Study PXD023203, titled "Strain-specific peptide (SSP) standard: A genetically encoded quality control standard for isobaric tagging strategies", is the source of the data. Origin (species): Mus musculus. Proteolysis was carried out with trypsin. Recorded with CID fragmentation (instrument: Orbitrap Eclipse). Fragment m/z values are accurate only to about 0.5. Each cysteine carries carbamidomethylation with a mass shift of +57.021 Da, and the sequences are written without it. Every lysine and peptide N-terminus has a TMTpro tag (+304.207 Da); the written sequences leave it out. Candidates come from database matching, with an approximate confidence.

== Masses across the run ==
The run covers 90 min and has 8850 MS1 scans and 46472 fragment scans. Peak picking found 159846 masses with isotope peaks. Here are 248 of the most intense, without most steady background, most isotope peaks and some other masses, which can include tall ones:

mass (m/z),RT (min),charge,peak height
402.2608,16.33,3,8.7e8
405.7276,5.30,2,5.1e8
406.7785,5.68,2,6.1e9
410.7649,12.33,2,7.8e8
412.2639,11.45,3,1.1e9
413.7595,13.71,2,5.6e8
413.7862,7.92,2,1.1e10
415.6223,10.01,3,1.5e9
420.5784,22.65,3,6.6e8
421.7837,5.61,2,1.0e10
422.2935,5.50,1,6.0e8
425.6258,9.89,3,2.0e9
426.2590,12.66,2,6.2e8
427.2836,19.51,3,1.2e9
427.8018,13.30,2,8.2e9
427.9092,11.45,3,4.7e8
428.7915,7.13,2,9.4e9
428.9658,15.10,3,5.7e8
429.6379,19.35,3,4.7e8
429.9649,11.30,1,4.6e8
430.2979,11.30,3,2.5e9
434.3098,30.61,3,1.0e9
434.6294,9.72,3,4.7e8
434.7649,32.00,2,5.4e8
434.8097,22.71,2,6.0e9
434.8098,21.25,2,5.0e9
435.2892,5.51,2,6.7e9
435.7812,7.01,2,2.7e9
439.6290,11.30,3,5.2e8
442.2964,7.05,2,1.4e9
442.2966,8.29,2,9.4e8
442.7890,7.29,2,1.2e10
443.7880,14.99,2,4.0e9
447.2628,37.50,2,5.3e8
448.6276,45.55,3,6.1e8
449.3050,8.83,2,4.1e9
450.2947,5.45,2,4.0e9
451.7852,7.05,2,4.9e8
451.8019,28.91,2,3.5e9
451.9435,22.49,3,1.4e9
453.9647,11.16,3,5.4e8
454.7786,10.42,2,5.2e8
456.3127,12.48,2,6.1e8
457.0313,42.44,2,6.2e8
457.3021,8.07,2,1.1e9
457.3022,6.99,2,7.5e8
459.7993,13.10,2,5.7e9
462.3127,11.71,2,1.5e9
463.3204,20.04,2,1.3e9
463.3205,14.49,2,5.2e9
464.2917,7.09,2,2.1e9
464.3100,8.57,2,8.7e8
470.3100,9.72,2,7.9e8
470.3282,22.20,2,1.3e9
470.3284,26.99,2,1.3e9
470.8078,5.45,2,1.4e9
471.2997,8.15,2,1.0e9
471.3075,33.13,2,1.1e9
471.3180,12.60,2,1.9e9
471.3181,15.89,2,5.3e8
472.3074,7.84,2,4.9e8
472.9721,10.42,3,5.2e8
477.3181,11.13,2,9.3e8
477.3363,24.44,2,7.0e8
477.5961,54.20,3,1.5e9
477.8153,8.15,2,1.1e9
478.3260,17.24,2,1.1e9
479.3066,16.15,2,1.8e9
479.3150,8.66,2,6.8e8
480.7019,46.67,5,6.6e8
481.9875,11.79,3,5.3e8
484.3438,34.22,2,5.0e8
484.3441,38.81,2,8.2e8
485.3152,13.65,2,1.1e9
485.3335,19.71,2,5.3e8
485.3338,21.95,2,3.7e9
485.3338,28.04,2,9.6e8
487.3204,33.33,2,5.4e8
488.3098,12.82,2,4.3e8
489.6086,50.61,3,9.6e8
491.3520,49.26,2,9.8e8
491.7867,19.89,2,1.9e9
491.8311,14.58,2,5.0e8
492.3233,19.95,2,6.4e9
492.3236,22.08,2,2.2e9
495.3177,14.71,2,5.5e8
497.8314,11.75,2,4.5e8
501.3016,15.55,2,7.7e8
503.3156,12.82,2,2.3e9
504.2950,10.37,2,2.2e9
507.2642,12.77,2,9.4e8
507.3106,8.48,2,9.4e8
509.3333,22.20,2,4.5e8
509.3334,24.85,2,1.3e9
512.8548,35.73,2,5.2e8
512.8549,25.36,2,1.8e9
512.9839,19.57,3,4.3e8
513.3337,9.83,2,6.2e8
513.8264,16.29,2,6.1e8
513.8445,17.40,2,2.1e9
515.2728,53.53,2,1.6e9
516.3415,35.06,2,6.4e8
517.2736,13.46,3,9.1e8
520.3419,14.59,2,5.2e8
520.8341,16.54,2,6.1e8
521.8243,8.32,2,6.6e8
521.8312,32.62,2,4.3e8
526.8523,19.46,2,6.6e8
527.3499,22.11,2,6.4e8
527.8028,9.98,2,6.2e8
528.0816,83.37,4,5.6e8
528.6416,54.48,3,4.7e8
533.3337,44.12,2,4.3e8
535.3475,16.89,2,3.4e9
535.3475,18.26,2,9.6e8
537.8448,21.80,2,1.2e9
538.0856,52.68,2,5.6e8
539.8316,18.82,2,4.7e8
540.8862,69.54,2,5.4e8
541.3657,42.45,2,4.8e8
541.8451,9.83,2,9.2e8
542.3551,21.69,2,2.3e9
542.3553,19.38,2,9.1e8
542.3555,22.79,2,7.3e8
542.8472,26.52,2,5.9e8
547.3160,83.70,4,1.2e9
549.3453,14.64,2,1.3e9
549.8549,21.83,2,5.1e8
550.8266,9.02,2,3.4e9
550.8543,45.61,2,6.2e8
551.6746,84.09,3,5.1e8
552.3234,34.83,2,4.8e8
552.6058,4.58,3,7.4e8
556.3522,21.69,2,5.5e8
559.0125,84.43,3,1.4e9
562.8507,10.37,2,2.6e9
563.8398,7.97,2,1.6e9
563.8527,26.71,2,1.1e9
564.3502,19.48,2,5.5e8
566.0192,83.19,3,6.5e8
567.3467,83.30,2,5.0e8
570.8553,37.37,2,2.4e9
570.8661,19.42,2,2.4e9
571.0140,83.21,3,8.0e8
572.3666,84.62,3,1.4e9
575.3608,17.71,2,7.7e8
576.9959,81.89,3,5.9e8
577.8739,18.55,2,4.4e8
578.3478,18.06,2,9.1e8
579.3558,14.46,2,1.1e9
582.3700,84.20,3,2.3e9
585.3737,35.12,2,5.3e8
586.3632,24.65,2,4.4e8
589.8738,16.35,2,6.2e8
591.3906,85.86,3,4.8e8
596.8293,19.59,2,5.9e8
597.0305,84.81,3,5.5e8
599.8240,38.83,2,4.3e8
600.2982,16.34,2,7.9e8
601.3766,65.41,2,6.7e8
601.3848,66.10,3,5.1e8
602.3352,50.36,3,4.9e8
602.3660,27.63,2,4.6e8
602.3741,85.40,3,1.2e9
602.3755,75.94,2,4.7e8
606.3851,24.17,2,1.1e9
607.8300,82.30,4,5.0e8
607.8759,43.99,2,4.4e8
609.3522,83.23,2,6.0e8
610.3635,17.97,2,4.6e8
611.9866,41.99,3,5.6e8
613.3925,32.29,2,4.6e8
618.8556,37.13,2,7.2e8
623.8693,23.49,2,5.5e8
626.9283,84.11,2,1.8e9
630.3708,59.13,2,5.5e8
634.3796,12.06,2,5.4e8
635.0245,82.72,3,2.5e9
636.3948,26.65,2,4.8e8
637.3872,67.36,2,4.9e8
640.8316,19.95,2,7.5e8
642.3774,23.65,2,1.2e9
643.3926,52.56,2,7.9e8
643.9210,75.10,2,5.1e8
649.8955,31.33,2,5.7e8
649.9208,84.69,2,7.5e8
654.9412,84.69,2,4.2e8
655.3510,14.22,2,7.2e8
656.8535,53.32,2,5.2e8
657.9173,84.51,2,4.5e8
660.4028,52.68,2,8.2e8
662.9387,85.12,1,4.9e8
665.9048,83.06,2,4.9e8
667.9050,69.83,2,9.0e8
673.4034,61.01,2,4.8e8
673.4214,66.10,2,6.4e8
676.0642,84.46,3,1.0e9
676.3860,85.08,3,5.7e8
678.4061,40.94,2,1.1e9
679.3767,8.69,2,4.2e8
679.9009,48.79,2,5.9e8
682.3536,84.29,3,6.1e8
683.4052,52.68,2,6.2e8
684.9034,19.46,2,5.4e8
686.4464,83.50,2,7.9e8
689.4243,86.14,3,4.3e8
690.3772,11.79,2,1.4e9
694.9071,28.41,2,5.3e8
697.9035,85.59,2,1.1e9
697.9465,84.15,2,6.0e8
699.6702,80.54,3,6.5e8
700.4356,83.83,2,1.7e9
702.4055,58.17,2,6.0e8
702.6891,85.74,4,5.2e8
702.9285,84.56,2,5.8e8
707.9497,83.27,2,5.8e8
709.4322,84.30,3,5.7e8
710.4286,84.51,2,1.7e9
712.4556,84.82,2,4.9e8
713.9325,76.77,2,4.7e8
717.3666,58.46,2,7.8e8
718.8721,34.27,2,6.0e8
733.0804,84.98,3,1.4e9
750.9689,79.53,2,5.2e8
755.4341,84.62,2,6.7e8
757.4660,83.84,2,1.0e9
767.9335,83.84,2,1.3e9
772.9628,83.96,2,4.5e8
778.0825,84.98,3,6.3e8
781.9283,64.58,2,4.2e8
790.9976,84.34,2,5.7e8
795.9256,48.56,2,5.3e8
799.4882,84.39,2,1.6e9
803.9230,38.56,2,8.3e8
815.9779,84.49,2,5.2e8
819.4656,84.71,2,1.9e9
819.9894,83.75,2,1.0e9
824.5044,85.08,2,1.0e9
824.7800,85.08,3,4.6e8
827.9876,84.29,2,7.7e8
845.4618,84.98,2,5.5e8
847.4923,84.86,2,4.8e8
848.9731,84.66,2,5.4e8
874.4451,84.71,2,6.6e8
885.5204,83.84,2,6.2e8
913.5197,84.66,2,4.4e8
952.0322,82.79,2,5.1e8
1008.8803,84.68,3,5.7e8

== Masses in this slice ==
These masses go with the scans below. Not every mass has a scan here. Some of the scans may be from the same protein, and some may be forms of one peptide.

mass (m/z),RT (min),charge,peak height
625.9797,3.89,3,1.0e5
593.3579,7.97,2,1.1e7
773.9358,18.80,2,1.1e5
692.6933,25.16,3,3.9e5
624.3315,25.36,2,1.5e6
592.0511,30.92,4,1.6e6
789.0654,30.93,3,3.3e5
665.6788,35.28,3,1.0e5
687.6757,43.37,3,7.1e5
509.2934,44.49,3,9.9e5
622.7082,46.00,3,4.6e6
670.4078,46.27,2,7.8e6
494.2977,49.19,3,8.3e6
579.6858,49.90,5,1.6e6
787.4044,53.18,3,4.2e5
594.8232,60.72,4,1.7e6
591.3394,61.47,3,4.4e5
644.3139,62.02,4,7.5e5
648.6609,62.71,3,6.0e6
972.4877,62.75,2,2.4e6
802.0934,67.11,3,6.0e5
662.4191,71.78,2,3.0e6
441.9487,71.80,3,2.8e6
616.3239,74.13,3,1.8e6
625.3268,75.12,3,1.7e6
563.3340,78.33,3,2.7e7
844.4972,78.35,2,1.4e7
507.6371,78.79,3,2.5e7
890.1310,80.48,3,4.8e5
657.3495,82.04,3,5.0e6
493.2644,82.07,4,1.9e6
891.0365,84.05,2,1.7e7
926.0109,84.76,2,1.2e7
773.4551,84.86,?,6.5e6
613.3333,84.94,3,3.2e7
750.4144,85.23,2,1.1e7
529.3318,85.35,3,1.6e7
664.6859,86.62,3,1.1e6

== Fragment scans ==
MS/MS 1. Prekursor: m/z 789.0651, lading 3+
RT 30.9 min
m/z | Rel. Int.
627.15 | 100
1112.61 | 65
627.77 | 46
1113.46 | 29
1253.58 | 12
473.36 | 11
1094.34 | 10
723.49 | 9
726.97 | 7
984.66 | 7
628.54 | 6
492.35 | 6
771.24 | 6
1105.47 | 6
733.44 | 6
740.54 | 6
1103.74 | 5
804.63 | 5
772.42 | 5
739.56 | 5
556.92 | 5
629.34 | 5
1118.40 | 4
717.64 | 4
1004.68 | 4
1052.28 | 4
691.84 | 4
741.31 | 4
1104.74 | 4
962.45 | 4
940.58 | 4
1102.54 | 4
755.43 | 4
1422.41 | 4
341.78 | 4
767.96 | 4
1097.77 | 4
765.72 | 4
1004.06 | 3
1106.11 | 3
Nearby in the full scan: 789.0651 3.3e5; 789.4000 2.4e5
Proposed peptides:
- HREEGAPGDPGAGLEDNLAR - 0.99
Peak identities: 473.36 [y4], 556.92 [y11++], 627.15 [b9++], 726.97 [y15++], 755.43 [y16++], 940.58 [y9-H2O], 962.45 [y19++], 984.66 [b6], 1004.06 [b17++], 1112.61 [y11], 1113.46 [y11 isotope], 1253.58 [b9]

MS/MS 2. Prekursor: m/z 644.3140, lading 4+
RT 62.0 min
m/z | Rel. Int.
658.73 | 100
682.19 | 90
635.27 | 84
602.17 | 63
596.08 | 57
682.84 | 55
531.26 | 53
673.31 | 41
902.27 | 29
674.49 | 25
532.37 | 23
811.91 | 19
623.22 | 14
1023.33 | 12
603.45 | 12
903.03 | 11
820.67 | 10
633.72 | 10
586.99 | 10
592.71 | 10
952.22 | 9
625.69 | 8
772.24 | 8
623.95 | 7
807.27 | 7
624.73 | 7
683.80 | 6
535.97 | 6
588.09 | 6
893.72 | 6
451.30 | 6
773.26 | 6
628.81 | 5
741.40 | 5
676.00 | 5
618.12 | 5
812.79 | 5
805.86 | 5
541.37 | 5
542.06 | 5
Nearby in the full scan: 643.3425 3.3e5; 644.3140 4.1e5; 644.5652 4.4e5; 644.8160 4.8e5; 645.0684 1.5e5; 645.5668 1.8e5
Proposed peptides:
- AHHDLGYFYGSSYVAAPDGSR - 0.90
Peak identities: 531.26 [y5], 532.37 [y5 isotope], 602.17 [y6], 623.22 [b8++], 673.31 [y7], 682.19 [b16+++], 772.24 [y8], 820.67 [y15++ or b12++], 902.27 [b13++]

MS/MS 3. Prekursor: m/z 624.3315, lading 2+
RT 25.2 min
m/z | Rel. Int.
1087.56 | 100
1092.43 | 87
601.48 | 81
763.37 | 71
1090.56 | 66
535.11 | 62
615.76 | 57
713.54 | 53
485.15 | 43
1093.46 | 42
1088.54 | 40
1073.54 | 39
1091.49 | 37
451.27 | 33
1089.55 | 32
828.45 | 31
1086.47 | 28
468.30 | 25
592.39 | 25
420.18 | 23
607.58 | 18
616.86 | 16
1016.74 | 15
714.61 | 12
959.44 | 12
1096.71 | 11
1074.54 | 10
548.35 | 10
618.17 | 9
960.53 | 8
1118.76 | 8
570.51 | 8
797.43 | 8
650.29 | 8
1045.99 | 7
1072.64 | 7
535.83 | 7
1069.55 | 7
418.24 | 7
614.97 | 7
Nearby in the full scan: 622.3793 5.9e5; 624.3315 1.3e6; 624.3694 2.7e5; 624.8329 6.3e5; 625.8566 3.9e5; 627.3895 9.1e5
Proposed peptides:
- DDS[Formyl]IPVNR - 0.90
Peak identities: 420.18 [b1], 468.30 [y4-NH3], 485.15 [y4], 535.11 [b2], 615.76 [parent-H2O++], 650.29 [b3], 713.54 [y6], 714.61 [y6 isotope], 763.37 [b4], 828.45 [y7], 959.44 [b6], 960.53 [b6 isotope], 1073.54 [b7], 1074.54 [b7 isotope]

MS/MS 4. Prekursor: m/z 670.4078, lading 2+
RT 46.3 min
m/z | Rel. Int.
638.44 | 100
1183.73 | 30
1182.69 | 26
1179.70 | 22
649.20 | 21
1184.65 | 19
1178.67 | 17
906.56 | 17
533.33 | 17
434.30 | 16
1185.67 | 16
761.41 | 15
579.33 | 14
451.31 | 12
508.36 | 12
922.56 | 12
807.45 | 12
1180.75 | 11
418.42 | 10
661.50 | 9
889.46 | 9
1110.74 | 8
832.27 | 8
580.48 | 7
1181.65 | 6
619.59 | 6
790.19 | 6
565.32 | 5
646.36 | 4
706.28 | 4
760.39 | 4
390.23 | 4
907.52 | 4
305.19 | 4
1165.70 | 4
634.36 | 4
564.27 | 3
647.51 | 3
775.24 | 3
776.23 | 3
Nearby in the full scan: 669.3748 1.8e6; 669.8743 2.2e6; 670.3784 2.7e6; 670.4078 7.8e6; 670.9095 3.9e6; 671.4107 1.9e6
Proposed peptides:
- EVLDAGK - 0.99
Peak identities: 434.30 [b1 or y1-NH3], 451.31 [y1], 508.36 [y2], 533.33 [b2], 579.33 [y3], 646.36 [b3], 661.50 [parent-H2O++], 761.41 [b4], 807.45 [y5], 889.46 [b6], 906.56 [y6], 907.52 [y6 isotope]

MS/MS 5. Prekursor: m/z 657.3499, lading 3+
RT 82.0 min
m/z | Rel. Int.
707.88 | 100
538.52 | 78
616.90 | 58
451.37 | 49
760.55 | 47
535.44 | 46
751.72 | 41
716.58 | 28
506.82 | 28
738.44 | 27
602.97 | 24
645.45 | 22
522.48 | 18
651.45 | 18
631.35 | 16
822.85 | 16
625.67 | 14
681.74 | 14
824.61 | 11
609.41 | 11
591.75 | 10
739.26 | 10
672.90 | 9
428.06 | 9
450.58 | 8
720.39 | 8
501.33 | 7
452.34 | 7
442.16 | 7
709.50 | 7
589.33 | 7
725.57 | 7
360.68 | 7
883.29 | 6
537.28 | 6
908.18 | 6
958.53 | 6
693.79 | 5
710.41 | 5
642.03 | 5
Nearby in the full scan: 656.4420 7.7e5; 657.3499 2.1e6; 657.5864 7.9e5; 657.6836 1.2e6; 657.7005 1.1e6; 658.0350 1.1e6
Proposed peptides:
- FHMYEGYSLSK - 0.99
Peak identities: 451.37 [y1], 506.82 [b5++], 535.44 [b6++], 538.52 [y2], 589.33 [b2], 616.90 [b7++], 625.67 [y8++], 651.45 [y3], 707.88 [b9-H2O++], 738.44 [y4], 739.26 [y4 isotope], 883.29 [b4], 958.53 [y6]

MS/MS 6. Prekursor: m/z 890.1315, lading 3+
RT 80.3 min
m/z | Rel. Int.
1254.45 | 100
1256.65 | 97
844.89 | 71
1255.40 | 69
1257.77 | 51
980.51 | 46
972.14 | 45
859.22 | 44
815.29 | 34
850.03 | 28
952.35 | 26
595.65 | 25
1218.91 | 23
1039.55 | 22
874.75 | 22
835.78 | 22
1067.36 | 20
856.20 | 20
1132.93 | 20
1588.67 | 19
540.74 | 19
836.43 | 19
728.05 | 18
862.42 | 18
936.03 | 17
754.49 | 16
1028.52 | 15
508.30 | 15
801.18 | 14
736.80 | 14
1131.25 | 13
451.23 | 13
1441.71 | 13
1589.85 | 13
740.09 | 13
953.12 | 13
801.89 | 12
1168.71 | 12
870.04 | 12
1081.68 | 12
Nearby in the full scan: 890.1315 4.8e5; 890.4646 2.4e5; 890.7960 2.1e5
Proposed peptides:
- MKPDFSSAESPEMS[Formyl]GK - 0.35
- MKPDFSS[Formyl]AESPEMSGK - 0.15
- MKPDFS[Formyl]SAESPEMSGK - 0.15
- MKPDFSSAES[Formyl]PEMSGK - 0.10
- other - 0.25
Peak identities (top candidate): 451.23 [y1], 508.30 [y2], 540.74 [b4++], 728.05 [b8-H2O++], 736.80 [b8++], 754.49 [y4], 801.18 [b9++], 836.43 [b10-NH3++ or b10-H2O++], 844.89 [b10++], 980.51 [y6], 1067.36 [y7], 1441.71 [y11], 1588.67 [y12], 1589.85 [y12 isotope]

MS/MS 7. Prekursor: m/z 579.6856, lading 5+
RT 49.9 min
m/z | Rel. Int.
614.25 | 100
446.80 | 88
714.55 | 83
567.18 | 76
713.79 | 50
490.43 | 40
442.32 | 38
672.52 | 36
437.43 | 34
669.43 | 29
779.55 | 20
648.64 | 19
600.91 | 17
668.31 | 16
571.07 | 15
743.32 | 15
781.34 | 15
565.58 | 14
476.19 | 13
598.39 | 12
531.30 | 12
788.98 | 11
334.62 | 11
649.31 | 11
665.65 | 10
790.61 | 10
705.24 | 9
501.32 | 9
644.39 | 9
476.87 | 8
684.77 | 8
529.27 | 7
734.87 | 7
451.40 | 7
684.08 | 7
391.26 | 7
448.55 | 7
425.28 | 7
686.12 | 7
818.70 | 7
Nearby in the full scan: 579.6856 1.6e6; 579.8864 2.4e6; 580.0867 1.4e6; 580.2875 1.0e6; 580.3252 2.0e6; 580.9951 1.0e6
Proposed peptides:
- HPEM[Oxidation]ADQAHMPYTNAVIHEVQR - 0.98
Peak identities: 334.62 [b3++ or y5++], 391.26 [y6++], 442.32 [b1], 476.19 [y8++ or y12+++], 501.32 [b6++], 531.30 [y4], 565.58 [b7++ or y14+++], 600.91 [b8++], 665.65 [y11++], 668.31 [y5 or b3], 669.43 [b9++], 672.52 [b15+++], 713.79 [y12++], 734.87 [b10++], 743.32 [y19+++ or b17+++], 779.55 [y13++], 781.34 [y6], 788.98 [b18+++], 818.70 [y21+++]

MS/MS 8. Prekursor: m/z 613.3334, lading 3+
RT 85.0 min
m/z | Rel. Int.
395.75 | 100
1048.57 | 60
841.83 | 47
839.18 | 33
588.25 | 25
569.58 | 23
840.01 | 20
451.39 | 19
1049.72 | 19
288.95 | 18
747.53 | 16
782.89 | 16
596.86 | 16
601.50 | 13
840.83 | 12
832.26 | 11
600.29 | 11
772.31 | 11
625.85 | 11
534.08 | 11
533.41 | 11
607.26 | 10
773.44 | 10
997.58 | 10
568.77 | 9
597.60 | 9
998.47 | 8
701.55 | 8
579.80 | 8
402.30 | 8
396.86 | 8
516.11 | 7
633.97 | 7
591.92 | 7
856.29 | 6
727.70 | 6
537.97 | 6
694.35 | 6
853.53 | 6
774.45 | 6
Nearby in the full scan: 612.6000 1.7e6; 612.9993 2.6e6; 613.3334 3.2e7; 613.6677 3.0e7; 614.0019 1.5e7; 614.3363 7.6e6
Proposed peptides:
- RDVDFEAIWGAVR - 0.99
Peak identities: 288.95 [b2++], 395.75 [b4++], 402.30 [y4], 451.39 [y8++], 534.08 [b6++], 569.58 [b7++], 588.25 [y5], 607.26 [parent-H2O+++], 625.85 [b8++], 701.55 [y6], 747.53 [b10++], 772.31 [y7 or b4-H2O], 782.89 [b11++], 832.26 [b12++], 1048.57 [y9], 1049.72 [y9 isotope]

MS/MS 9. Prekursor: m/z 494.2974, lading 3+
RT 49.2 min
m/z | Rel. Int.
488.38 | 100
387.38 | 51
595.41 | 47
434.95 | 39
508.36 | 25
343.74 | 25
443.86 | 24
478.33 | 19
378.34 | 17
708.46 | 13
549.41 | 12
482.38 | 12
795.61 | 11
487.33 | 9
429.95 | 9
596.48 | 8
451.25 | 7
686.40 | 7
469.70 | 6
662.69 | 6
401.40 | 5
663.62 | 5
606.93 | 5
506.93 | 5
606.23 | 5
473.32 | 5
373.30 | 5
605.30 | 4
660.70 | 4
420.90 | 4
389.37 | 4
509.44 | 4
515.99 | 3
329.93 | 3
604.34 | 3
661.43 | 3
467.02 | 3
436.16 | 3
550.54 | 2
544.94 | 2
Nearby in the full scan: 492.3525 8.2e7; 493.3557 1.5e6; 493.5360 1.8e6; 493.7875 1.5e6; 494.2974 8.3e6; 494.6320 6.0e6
Proposed peptides:
- MIHSLSGK - 0.99
Peak identities: 343.74 [b3++], 378.34 [b4-H2O++], 387.38 [b4++], 434.95 [b5-H2O++], 443.86 [b5++], 451.25 [y1], 467.02 [y6++], 478.33 [b6-H2O++], 487.33 [b6++], 488.38 [parent-H2O+++], 508.36 [y2], 509.44 [y2 isotope], 515.99 [b7++], 549.41 [b2], 550.54 [b2 isotope], 595.41 [y3], 596.48 [y3 isotope], 686.40 [b3], 708.46 [y4], 795.61 [y5]

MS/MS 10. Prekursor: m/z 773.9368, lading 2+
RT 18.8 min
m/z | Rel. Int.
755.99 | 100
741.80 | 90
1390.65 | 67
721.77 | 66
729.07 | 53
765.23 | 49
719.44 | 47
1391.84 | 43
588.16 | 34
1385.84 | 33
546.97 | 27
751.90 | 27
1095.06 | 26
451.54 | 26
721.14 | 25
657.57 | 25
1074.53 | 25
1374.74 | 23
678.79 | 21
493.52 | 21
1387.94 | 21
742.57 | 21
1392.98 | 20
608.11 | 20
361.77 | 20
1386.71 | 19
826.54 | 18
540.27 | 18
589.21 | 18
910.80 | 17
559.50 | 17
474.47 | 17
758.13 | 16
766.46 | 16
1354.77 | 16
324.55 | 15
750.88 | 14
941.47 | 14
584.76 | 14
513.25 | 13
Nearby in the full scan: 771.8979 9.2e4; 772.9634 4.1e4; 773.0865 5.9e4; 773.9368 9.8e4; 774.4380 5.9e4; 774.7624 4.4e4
Proposed peptides:
- GMLDTHHK - 0.98
Peak identities: 451.54 [y1], 493.52 [b2], 588.16 [y2 or b3-H2O], 721.14 [b4], 765.23 [parent-H2O++], 826.54 [y4], 941.47 [y5]

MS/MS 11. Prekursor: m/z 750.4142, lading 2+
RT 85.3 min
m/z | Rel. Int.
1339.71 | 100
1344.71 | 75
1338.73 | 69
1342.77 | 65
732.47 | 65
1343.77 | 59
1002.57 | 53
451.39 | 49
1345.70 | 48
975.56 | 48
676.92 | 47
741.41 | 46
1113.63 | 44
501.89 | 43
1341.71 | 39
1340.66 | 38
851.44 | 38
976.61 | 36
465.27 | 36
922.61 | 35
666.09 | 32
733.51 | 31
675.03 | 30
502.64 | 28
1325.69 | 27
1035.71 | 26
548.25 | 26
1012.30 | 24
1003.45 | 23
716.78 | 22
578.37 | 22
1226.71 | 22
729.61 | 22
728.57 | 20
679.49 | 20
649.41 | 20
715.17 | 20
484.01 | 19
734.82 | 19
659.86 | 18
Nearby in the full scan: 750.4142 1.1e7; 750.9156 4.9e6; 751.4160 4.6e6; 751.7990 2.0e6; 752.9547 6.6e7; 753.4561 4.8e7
Proposed peptides:
- CLASFTELVR - 0.99
Peak identities: 465.27 [b1], 578.37 [b2], 649.41 [b3], 741.41 [parent-H2O++], 851.44 [y7], 922.61 [y8], 1035.71 [y9], 1113.63 [b7], 1226.71 [b8], 1325.69 [b9]

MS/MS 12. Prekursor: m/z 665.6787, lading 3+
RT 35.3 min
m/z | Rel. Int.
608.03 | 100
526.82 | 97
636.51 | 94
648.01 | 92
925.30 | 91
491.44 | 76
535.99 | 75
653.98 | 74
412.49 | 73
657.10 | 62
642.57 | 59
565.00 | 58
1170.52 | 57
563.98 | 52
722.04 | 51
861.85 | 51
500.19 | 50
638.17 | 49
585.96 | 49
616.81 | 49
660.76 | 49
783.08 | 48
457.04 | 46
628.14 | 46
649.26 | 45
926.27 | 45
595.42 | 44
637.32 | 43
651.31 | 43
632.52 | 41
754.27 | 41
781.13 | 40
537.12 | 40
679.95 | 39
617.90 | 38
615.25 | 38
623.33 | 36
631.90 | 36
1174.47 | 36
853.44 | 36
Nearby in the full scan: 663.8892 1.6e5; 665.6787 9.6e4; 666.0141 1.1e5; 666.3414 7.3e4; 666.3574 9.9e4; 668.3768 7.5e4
Proposed peptides:
- HALQSASAGSGSFTDVR - 0.99
Peak identities: 457.04 [b6++], 535.99 [b8++], 608.03 [b10++], 636.51 [b11++], 679.95 [b12++], 861.85 [b15++], 925.30 [y9], 926.27 [y9 isotope]

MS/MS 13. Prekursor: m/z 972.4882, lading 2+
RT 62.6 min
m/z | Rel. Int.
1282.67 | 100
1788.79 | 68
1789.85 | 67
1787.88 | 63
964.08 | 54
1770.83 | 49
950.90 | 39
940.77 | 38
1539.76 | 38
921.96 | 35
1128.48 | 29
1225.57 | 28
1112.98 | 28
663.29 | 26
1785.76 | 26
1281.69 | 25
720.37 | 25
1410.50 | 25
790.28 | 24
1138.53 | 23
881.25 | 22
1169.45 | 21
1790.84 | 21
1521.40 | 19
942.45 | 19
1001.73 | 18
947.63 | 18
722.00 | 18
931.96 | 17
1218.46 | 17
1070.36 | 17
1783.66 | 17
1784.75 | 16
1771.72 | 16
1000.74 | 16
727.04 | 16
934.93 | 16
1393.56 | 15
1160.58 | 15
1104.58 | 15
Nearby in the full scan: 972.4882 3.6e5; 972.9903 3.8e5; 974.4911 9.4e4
Proposed peptides:
- TEQGPPSSEYIFER - 0.90
Peak identities: 663.29 [b3], 720.37 [b4], 1001.73 [b7], 1281.69 [y11]

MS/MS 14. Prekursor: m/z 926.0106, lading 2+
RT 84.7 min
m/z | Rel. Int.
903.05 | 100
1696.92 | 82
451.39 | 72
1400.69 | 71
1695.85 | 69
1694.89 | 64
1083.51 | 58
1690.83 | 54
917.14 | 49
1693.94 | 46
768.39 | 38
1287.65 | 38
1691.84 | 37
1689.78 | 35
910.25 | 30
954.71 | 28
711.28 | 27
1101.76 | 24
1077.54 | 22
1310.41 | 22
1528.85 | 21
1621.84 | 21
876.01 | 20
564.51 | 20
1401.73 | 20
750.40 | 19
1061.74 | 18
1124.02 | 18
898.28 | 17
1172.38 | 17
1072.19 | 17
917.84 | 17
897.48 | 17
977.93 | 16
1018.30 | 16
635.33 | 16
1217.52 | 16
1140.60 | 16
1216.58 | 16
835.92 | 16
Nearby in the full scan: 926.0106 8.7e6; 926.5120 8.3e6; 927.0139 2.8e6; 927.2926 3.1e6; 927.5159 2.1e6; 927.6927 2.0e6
Proposed peptides:
- TTQS[Formyl]GFEGFLK - 0.90
Peak identities: 451.39 [y1], 564.51 [y2], 635.33 [b3], 711.28 [y3], 750.40 [b4], 768.39 [y4], 897.48 [y5], 917.14 [parent-H2O++], 917.84 [parent-NH3++], 954.71 [b6], 1083.51 [b7], 1101.76 [y7], 1140.60 [b8], 1216.58 [y8], 1287.65 [b9], 1400.69 [b10], 1401.73 [b10 isotope]

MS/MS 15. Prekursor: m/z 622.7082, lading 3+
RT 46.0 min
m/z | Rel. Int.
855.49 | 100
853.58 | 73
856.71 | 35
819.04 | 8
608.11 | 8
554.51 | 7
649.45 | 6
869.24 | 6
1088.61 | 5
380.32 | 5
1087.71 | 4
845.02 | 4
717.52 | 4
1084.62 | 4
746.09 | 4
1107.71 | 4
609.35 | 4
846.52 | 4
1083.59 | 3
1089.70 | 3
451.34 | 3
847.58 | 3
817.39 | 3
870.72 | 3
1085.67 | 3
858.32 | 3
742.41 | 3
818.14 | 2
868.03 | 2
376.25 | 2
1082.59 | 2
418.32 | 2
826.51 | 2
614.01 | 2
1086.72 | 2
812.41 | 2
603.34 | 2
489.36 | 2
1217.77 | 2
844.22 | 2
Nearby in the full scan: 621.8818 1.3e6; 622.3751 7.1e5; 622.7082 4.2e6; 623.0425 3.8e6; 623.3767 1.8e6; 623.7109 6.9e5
Proposed peptides:
- ALNRPPTYPTK - 0.99
Peak identities: 376.25 [b1], 380.32 [b4++], 451.34 [y1], 489.36 [b2], 554.51 [y7++], 603.34 [b3], 649.45 [y3], 742.41 [b4-NH3], 746.09 [y10++], 812.41 [y4], 1107.71 [y7], 1217.77 [b8]

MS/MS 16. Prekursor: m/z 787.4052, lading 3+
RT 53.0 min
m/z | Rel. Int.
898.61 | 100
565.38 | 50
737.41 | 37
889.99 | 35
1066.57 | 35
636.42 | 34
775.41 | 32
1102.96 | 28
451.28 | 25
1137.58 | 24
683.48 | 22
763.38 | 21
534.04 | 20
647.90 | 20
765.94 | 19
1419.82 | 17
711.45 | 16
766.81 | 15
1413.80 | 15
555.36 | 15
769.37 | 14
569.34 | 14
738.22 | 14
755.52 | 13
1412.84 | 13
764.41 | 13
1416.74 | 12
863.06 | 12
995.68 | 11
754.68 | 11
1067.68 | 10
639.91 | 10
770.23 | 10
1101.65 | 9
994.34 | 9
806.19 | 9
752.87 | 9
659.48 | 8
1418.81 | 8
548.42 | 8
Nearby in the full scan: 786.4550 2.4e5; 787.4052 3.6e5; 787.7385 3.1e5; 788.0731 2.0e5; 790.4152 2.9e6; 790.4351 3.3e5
Proposed peptides:
- QEEFDIANNGSSQANK - 0.99
Peak identities: 451.28 [y1], 548.42 [y2-NH3], 555.36 [y8++], 565.38 [y2], 569.34 [b7++], 636.42 [y3], 647.90 [y10++], 683.48 [b9++], 752.87 [y12-H2O++], 755.52 [b11++], 863.06 [b13++], 898.61 [b14++], 995.68 [y7], 1066.57 [b6], 1067.68 [b6 isotope], 1137.58 [b7]

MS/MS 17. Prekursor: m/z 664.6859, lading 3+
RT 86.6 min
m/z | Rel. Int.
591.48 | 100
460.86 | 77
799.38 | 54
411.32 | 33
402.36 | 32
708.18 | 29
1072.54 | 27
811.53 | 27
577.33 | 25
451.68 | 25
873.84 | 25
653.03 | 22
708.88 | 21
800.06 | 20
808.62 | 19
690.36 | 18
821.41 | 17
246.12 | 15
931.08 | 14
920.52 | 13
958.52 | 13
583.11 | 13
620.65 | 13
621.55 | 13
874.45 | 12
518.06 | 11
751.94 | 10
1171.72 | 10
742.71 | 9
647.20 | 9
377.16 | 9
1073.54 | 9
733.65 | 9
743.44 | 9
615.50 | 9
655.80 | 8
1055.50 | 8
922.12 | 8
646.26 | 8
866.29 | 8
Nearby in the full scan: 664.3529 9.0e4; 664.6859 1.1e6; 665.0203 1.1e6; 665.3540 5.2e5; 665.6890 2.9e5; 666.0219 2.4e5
Proposed peptides:
- SAGTSLVNFFSSLMNL - 0.99
Peak identities: 246.12 [y2], 377.16 [y3], 411.32 [b6++], 460.86 [b7++], 518.06 [b8++], 577.33 [y5], 591.48 [b9++], 646.26 [y6-H2O], 690.36 [b5-H2O], 751.94 [b12++], 799.38 [b13-H2O++], 808.62 [b13++], 811.53 [y7], 821.41 [b6], 873.84 [b14++], 920.52 [b7], 922.12 [b15-H2O++], 931.08 [b15++], 958.52 [y8], 1072.54 [y9], 1073.54 [y9 isotope], 1171.72 [y10]

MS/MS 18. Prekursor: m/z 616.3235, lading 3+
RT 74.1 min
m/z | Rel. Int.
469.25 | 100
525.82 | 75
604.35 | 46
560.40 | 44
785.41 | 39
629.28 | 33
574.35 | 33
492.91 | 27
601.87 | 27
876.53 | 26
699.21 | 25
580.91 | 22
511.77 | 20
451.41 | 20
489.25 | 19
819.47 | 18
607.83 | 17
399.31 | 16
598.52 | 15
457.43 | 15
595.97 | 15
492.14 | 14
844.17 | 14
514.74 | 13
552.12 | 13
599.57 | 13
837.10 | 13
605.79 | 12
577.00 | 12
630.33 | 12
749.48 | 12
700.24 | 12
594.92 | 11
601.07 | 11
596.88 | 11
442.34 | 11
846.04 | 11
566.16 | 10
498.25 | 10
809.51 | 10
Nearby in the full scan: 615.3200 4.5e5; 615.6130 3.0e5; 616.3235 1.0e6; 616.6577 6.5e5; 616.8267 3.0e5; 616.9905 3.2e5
Proposed peptides:
- LAQSN[Deamidated]GWGVMVSHR - 0.95
Peak identities: 399.31 [y3], 489.25 [b2], 498.25 [y4], 514.74 [y9++], 560.40 [b8++], 629.28 [y5], 630.33 [y5 isotope], 785.41 [y7], 819.47 [b5], 837.10 [b13++], 876.53 [b6]

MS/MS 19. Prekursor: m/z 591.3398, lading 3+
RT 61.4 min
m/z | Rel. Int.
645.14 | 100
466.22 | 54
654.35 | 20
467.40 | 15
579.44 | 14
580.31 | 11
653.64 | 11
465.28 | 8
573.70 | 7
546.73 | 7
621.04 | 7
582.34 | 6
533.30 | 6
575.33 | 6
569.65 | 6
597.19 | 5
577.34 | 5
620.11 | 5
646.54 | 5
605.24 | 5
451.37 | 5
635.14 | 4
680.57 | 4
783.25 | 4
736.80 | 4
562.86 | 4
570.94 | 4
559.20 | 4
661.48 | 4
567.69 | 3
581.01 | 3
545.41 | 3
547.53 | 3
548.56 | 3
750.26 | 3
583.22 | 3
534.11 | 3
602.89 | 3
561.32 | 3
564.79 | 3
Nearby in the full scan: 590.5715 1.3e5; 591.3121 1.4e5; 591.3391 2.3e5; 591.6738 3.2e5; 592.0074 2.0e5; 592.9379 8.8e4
Proposed peptides:
- AQTPQVYTIPPPR - 0.80
- other - 0.20
Peak identities: 466.22 [y4], 467.40 [y4 isotope], 579.44 [y5], 645.14 [b9-H2O++], 654.35 [b9++]

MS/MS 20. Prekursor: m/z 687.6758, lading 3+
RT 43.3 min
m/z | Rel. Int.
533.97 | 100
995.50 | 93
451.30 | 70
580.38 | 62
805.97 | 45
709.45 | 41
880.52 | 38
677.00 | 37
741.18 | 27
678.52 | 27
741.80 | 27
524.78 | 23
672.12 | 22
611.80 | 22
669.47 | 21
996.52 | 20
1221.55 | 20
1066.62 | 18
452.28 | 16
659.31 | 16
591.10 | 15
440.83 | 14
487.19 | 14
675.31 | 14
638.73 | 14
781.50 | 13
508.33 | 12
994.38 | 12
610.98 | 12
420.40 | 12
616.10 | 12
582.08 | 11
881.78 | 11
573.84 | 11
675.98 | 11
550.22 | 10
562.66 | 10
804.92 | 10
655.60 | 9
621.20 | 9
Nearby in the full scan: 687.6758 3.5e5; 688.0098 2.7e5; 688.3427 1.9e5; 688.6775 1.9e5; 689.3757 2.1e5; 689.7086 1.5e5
Proposed peptides:
- SCTQVDPEMEEK - 0.99
Peak identities: 451.30 [y1], 452.28 [y1 isotope], 524.78 [y6-H2O++], 533.97 [y6++], 580.38 [y2], 677.00 [b9++], 709.45 [y3], 741.80 [b10++], 781.50 [b4], 805.97 [b11++], 880.52 [b5], 995.50 [b6], 996.52 [b6 isotope], 1066.62 [y6], 1221.55 [b8]

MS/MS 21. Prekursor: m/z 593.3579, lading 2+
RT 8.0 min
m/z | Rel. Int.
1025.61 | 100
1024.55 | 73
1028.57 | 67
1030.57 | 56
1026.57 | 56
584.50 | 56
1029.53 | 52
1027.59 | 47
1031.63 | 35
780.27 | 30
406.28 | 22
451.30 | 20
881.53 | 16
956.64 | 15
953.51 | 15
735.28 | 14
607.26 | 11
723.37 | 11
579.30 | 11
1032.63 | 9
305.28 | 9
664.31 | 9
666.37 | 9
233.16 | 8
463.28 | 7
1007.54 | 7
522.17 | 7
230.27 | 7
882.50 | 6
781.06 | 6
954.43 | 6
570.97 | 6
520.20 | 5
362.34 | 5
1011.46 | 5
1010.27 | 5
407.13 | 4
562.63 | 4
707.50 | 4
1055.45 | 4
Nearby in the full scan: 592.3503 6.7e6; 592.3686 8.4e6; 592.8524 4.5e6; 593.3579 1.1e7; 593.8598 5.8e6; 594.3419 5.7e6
Proposed peptides:
- TGGSGAK - 0.99
Peak identities: 362.34 [y5++], 406.28 [b1], 407.13 [b1 isotope], 451.30 [y1], 463.28 [b2], 520.20 [b3], 522.17 [y2], 579.30 [y3], 584.50 [parent-H2O++], 607.26 [b4], 664.31 [b5], 666.37 [y4], 723.37 [y5], 735.28 [b6], 780.27 [y6]

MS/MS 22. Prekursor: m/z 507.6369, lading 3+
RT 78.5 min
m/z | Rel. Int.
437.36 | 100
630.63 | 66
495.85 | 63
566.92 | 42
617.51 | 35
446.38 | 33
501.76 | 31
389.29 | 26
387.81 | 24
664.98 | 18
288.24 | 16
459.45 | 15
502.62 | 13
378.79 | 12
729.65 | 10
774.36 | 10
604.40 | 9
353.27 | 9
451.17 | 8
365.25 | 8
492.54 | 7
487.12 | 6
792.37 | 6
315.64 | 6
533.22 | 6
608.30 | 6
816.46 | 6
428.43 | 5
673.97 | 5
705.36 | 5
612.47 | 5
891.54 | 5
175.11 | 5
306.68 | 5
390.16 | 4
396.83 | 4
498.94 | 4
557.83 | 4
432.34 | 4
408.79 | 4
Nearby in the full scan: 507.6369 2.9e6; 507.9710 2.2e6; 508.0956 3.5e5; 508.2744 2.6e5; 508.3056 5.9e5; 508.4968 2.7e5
Proposed peptides:
- EVATSVQLTLR - 0.99
Peak identities: 175.11 [y1], 288.24 [y2], 315.64 [y5++], 353.27 [b4++], 365.25 [y6++], 387.81 [b5-H2O++], 389.29 [y3], 390.16 [y3 isotope], 396.83 [b5++], 408.79 [y7++], 437.36 [b6-H2O++], 446.38 [b6++], 459.45 [y8++], 501.76 [parent-H2O+++], 533.22 [b2], 557.83 [b8-H2O++], 566.92 [b8++], 604.40 [b3], 612.47 [y5-H2O], 617.51 [b9++], 630.63 [y5], 664.98 [b10-H2O++], 673.97 [b10++], 705.36 [b4], 729.65 [y6], 774.36 [b5-H2O], 792.37 [b5], 816.46 [y7], 891.54 [b6]

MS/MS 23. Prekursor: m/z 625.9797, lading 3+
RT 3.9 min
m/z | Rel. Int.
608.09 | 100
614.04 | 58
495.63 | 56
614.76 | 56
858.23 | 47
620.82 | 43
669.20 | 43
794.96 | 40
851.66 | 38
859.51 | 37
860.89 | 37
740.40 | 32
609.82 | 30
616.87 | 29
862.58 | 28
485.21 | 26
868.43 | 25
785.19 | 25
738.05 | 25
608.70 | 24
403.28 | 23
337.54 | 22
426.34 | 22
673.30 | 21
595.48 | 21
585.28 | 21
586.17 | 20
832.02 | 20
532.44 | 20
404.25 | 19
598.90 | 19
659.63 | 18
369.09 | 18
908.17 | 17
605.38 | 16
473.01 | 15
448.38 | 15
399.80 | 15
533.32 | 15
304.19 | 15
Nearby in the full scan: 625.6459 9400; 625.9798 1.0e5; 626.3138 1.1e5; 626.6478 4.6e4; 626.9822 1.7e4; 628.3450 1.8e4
Proposed peptides:
- TQASQSTQAHENNR - 0.99
Peak identities: 403.28 [y3], 448.38 [y12+++], 485.21 [y8++ or y13-H2O+++], 532.44 [y4], 595.48 [b9-H2O++], 605.38 [b3], 669.20 [y5], 673.30 [b10++], 740.40 [y6], 851.66 [b13++], 868.43 [y7]

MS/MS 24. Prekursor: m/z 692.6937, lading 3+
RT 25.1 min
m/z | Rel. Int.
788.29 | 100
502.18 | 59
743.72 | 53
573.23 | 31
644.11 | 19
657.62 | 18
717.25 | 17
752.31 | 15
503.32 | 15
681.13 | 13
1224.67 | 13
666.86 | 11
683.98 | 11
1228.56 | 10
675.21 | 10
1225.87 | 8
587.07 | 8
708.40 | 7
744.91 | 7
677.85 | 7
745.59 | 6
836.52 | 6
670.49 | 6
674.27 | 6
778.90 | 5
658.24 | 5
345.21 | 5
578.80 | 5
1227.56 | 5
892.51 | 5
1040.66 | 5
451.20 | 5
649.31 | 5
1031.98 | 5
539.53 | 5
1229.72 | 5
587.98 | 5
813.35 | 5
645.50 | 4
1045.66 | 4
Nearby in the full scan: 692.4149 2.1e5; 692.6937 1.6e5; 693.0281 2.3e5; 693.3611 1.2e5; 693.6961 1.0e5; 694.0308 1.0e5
Proposed peptides:
- AGEGLGQQGASATAAPETR - 0.90
Peak identities: 502.18 [y4], 503.32 [y4 isotope], 573.23 [y5], 644.11 [y6 or y13++], 657.62 [b12-H2O++], 717.25 [b13++], 743.72 [b14-H2O++], 752.31 [b14++], 778.90 [b15-H2O++], 788.29 [b15++], 813.35 [y17-H2O++], 836.52 [b16++], 1045.66 [b8]

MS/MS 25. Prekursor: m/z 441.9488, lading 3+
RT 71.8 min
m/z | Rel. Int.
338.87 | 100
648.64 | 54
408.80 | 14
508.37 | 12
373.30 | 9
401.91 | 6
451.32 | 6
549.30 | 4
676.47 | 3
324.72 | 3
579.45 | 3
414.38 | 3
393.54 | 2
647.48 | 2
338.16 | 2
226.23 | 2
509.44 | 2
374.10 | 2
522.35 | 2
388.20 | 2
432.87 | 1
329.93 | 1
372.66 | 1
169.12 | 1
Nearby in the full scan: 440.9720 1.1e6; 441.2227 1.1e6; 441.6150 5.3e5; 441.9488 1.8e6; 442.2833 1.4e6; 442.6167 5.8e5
Proposed peptides:
- LMVPAGK - 0.99
Peak identities: 324.72 [b3++], 338.87 [y4++], 373.30 [b4++], 408.80 [b5++], 451.32 [y1], 508.37 [y2], 509.44 [y2 isotope], 549.30 [b2], 579.45 [y3], 648.64 [b3], 676.47 [y4]

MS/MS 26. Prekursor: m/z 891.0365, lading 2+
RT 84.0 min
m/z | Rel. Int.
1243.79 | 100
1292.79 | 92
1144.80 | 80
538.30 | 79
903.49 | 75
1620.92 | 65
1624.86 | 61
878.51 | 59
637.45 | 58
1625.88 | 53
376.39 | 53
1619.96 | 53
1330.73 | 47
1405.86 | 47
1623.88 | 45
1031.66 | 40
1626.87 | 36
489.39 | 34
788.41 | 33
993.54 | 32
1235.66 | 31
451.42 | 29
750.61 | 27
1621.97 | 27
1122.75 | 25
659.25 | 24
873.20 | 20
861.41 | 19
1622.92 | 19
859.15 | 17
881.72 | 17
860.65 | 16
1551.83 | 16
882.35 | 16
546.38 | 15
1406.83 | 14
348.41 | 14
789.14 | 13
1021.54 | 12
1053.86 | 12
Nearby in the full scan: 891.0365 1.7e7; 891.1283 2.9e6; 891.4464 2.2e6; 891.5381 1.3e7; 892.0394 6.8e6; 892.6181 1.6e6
Proposed peptides:
- AIGLEDQIVSK - 0.99
Peak identities: 348.41 [a1], 376.39 [b1], 451.42 [y1], 489.39 [b2], 538.30 [y2], 546.38 [b3], 637.45 [y3], 659.25 [b4], 750.61 [y4], 788.41 [b5], 860.65 [y5-H2O], 878.51 [y5], 882.35 [parent-H2O++], 903.49 [b6], 993.54 [y6], 1031.66 [b7], 1122.75 [y7], 1144.80 [b8], 1235.66 [y8], 1243.79 [b9], 1292.79 [y9], 1330.73 [b10], 1405.86 [y10], 1406.83 [y10 isotope]

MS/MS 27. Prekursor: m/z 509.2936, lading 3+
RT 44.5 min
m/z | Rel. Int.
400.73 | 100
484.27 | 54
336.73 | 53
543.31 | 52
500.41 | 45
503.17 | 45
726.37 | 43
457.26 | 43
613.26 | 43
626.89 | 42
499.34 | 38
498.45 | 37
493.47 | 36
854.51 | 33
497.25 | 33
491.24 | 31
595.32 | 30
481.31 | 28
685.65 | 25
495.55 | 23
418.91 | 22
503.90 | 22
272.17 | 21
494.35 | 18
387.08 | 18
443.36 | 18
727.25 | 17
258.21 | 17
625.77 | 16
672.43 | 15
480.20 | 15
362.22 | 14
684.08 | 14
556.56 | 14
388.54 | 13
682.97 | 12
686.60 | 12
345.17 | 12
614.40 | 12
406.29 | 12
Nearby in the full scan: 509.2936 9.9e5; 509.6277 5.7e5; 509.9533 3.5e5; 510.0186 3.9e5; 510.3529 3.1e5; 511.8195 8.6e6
Proposed peptides:
- THEQLT[Formyl]PLVR - 0.90
Peak identities: 272.17 [b2++], 336.73 [b3++], 387.08 [y3], 400.73 [b4++], 406.29 [b1], 457.26 [b5++], 484.27 [y4], 503.17 [parent-H2O+++], 543.31 [b2], 613.26 [y5], 614.40 [y5 isotope], 626.89 [b8++], 672.43 [b3], 726.37 [y6], 727.25 [y6 isotope], 854.51 [y7]

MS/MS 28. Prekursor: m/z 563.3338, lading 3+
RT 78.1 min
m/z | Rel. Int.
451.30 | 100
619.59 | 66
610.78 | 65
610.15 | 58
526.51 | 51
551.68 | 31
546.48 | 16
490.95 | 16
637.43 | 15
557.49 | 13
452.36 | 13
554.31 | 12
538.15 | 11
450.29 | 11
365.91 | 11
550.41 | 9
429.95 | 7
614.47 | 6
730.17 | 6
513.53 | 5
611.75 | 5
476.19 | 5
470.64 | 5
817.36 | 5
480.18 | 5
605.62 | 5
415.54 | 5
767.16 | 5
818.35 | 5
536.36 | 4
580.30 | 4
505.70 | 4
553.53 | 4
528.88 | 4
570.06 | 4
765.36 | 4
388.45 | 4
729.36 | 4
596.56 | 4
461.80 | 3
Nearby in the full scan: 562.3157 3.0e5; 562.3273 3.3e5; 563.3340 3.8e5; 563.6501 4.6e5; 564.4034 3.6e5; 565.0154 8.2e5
Proposed peptides:
- LQALQTDYK - 0.99
Peak identities: 365.91 [b4++], 429.95 [b5++], 451.30 [y1], 452.36 [y1 isotope], 536.36 [y6++], 538.15 [b7++], 546.48 [b2], 557.49 [parent-H2O+++], 614.47 [y2], 619.59 [b8++], 729.36 [y3]

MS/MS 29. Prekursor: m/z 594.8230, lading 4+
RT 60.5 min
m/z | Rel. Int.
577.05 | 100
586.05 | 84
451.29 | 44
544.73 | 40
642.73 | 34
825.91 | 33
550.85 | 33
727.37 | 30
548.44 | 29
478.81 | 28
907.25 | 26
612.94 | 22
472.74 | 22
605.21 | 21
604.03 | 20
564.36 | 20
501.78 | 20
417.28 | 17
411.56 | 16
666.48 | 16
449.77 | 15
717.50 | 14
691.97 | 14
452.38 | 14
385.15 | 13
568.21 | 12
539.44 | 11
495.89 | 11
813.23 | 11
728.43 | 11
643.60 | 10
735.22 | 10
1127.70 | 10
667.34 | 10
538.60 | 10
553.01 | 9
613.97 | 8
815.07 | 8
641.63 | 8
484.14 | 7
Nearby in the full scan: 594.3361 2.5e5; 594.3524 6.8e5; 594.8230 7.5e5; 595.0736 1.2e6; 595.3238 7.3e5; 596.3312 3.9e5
Proposed peptides:
- KTEQGPPSSEYIFER - 0.99
Peak identities: 451.29 [y3], 452.38 [y3 isotope], 484.14 [b3++], 548.44 [b4++], 564.36 [y4 or y9++], 577.05 [b5++], 604.03 [y10-H2O++], 612.94 [y10++], 641.63 [y11++], 717.50 [b8++], 727.37 [y5], 728.43 [y5 isotope], 825.91 [b10++], 907.25 [b11++], 1127.70 [y9]

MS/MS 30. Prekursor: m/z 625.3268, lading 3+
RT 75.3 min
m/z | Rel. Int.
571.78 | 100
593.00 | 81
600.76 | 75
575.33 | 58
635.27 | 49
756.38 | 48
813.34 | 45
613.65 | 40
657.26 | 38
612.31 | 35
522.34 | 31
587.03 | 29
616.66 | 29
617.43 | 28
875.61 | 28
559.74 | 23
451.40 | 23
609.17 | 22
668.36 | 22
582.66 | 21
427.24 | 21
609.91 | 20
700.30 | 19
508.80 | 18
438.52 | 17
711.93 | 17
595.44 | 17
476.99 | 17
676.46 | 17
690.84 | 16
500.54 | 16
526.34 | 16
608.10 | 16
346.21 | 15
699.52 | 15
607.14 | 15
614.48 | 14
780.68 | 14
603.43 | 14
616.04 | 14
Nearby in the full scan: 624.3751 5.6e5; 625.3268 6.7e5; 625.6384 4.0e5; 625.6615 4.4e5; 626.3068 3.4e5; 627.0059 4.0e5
Proposed peptides:
- LAQSNGWGVMVS[Formyl]HR - 0.85
- other - 0.15
Peak identities: 427.24 [y3], 500.54 [y8++], 522.34 [b7-H2O++], 526.34 [y4], 559.74 [b8++], 657.26 [y5], 676.46 [a4], 756.38 [y6], 813.34 [y7], 875.61 [b6]

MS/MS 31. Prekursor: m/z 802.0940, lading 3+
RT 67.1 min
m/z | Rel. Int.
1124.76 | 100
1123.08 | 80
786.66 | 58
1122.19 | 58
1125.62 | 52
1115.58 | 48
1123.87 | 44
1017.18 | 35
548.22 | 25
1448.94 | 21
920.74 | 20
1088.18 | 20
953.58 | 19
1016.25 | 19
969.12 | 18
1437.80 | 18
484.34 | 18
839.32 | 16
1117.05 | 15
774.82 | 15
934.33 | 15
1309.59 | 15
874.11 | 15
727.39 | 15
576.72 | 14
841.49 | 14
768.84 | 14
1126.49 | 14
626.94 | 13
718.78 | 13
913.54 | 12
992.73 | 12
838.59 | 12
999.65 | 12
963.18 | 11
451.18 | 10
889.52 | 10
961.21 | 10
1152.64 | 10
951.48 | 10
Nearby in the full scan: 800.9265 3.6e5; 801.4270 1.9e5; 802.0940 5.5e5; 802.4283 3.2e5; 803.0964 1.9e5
Against scan 29, this peptide measures about 28.00 Da heavier. Shared peaks include scan 29's b3++, b4++, b5++, y3 and y5. Moved by the same mass, divided by the ion's charge: that scan's y10++ to 626.94.
Proposed peptides:
- KTEQGPPSS[Formyl]EYIFER - 0.50
- KTEQGPPS[Formyl]SEYIFER - 0.35
Peak identities (top candidate): 451.18 [y3], 484.34 [b3++], 548.22 [b4++], 576.72 [b5++], 626.94 [y10++], 727.39 [y5], 774.82 [b9++ or y13-H2O++], 838.59 [b2], 839.32 [b10++ or y6-NH3], 1115.58 [b14++], 1124.76 [a5], 1152.64 [b5], 1309.59 [y11], 1437.80 [y12]

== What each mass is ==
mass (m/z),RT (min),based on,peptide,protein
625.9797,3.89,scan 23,TQASQSTQAHENNR,Coro7
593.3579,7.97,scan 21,TGGSGAK,Acad8
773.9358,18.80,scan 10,GMLDTHHK,Eif5
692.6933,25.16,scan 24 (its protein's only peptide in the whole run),AGEGLGQQGASATAAPETR,Rab32 (rests on one peptide)
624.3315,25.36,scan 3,DDS[Formyl]IPVNR,Etfdh
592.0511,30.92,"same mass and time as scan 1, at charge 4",HREEGAPGDPGAGLEDNLAR,Man1a1
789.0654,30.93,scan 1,HREEGAPGDPGAGLEDNLAR,Man1a1
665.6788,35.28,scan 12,HALQSASAGSGSFTDVR,Fn1
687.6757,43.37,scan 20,SCTQVDPEMEEK,Fndc3a
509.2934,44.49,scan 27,THEQLT[Formyl]PLVR,Apoa2
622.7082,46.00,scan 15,ALNRPPTYPTK,Eif5
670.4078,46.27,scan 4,EVLDAGK,Pnp
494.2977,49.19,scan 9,MIHSLSGK,Kmo
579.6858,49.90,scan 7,HPEM[Oxidation]ADQAHMPYTNAVIHEVQR,Cyp2d9
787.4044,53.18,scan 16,QEEFDIANNGSSQANK,Tpp2
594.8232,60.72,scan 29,KTEQGPPSSEYIFER,Oat
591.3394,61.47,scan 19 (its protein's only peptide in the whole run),AQTPQVYTIPPPR (uncertain),"Ig gamma-3 chain C region (P03987), if the peptide is right (rests on one peptide)"
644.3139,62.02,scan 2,AHHDLGYFYGSSYVAAPDGSR,Upb1
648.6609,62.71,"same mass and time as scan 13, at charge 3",TEQGPPSSEYIFER,Oat
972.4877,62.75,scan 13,TEQGPPSSEYIFER,Oat
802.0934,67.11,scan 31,KTEQGPPSS[Formyl]EYIFER (site uncertain),Oat
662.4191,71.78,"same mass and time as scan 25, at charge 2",LMVPAGK,Dhrs1
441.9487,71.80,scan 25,LMVPAGK,Dhrs1
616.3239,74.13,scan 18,LAQSN[Deamidated]GWGVMVSHR,Eno1 (or a close relative)
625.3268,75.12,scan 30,LAQSNGWGVMVS[Formyl]HR,Eno1 (or a close relative)
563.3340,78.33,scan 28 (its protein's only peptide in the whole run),LQALQTDYK,Fyco1 (rests on one peptide)
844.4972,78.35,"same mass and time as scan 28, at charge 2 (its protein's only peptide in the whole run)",LQALQTDYK,Fyco1 (rests on one peptide)
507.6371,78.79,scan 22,EVATSVQLTLR,Uox
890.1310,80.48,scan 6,MKPDFSSAESPEMS[Formyl]GK (only a guess),"Dhrs1, if the peptide is right"
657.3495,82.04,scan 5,FHMYEGYSLSK,Pnp
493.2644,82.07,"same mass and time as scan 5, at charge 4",FHMYEGYSLSK,Pnp
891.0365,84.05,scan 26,AIGLEDQIVSK,Kmo
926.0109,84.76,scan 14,TTQS[Formyl]GFEGFLK,Uox
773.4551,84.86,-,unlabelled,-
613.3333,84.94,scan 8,RDVDFEAIWGAVR,Uox
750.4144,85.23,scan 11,CLASFTELVR,Gnmt
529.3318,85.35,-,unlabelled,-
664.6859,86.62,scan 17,SAGTSLVNFFSSLMNL,Apoa2

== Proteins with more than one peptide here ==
- Scans 4 and 5: 2 peptides of Purine nucleoside phosphorylase (Pnp, P23492). These scans cover residues 85-95 and 259-265 of its 289 residues.
- Scans 8, 14 and 22: 3 peptides of Uricase (Uox, P25688). These scans cover residues 42-52, 165-175 and 202-214 of its 303 residues.
- Scans 9 and 26: 2 peptides of Kynurenine 3-monooxygenase (Kmo, Q91WN4). These scans cover residues 68-78 and 86-93 of its 479 residues.
- Scans 10 and 15: 2 peptides of Eukaryotic translation initiation factor 5 (Eif5, P59325). These scans cover residues 45-55 and 129-136 of its 429 residues.
- Scans 13, 29 and 31: 2 peptides of Ornithine aminotransferase, mitochondrial (Oat, P29758). These scans cover residues 32-46 of its 439 residues.
- Scans 17 and 27: 2 peptides of Apolipoprotein A-II (Apoa2, P09813). These scans cover residues 68-93 of its 102 residues.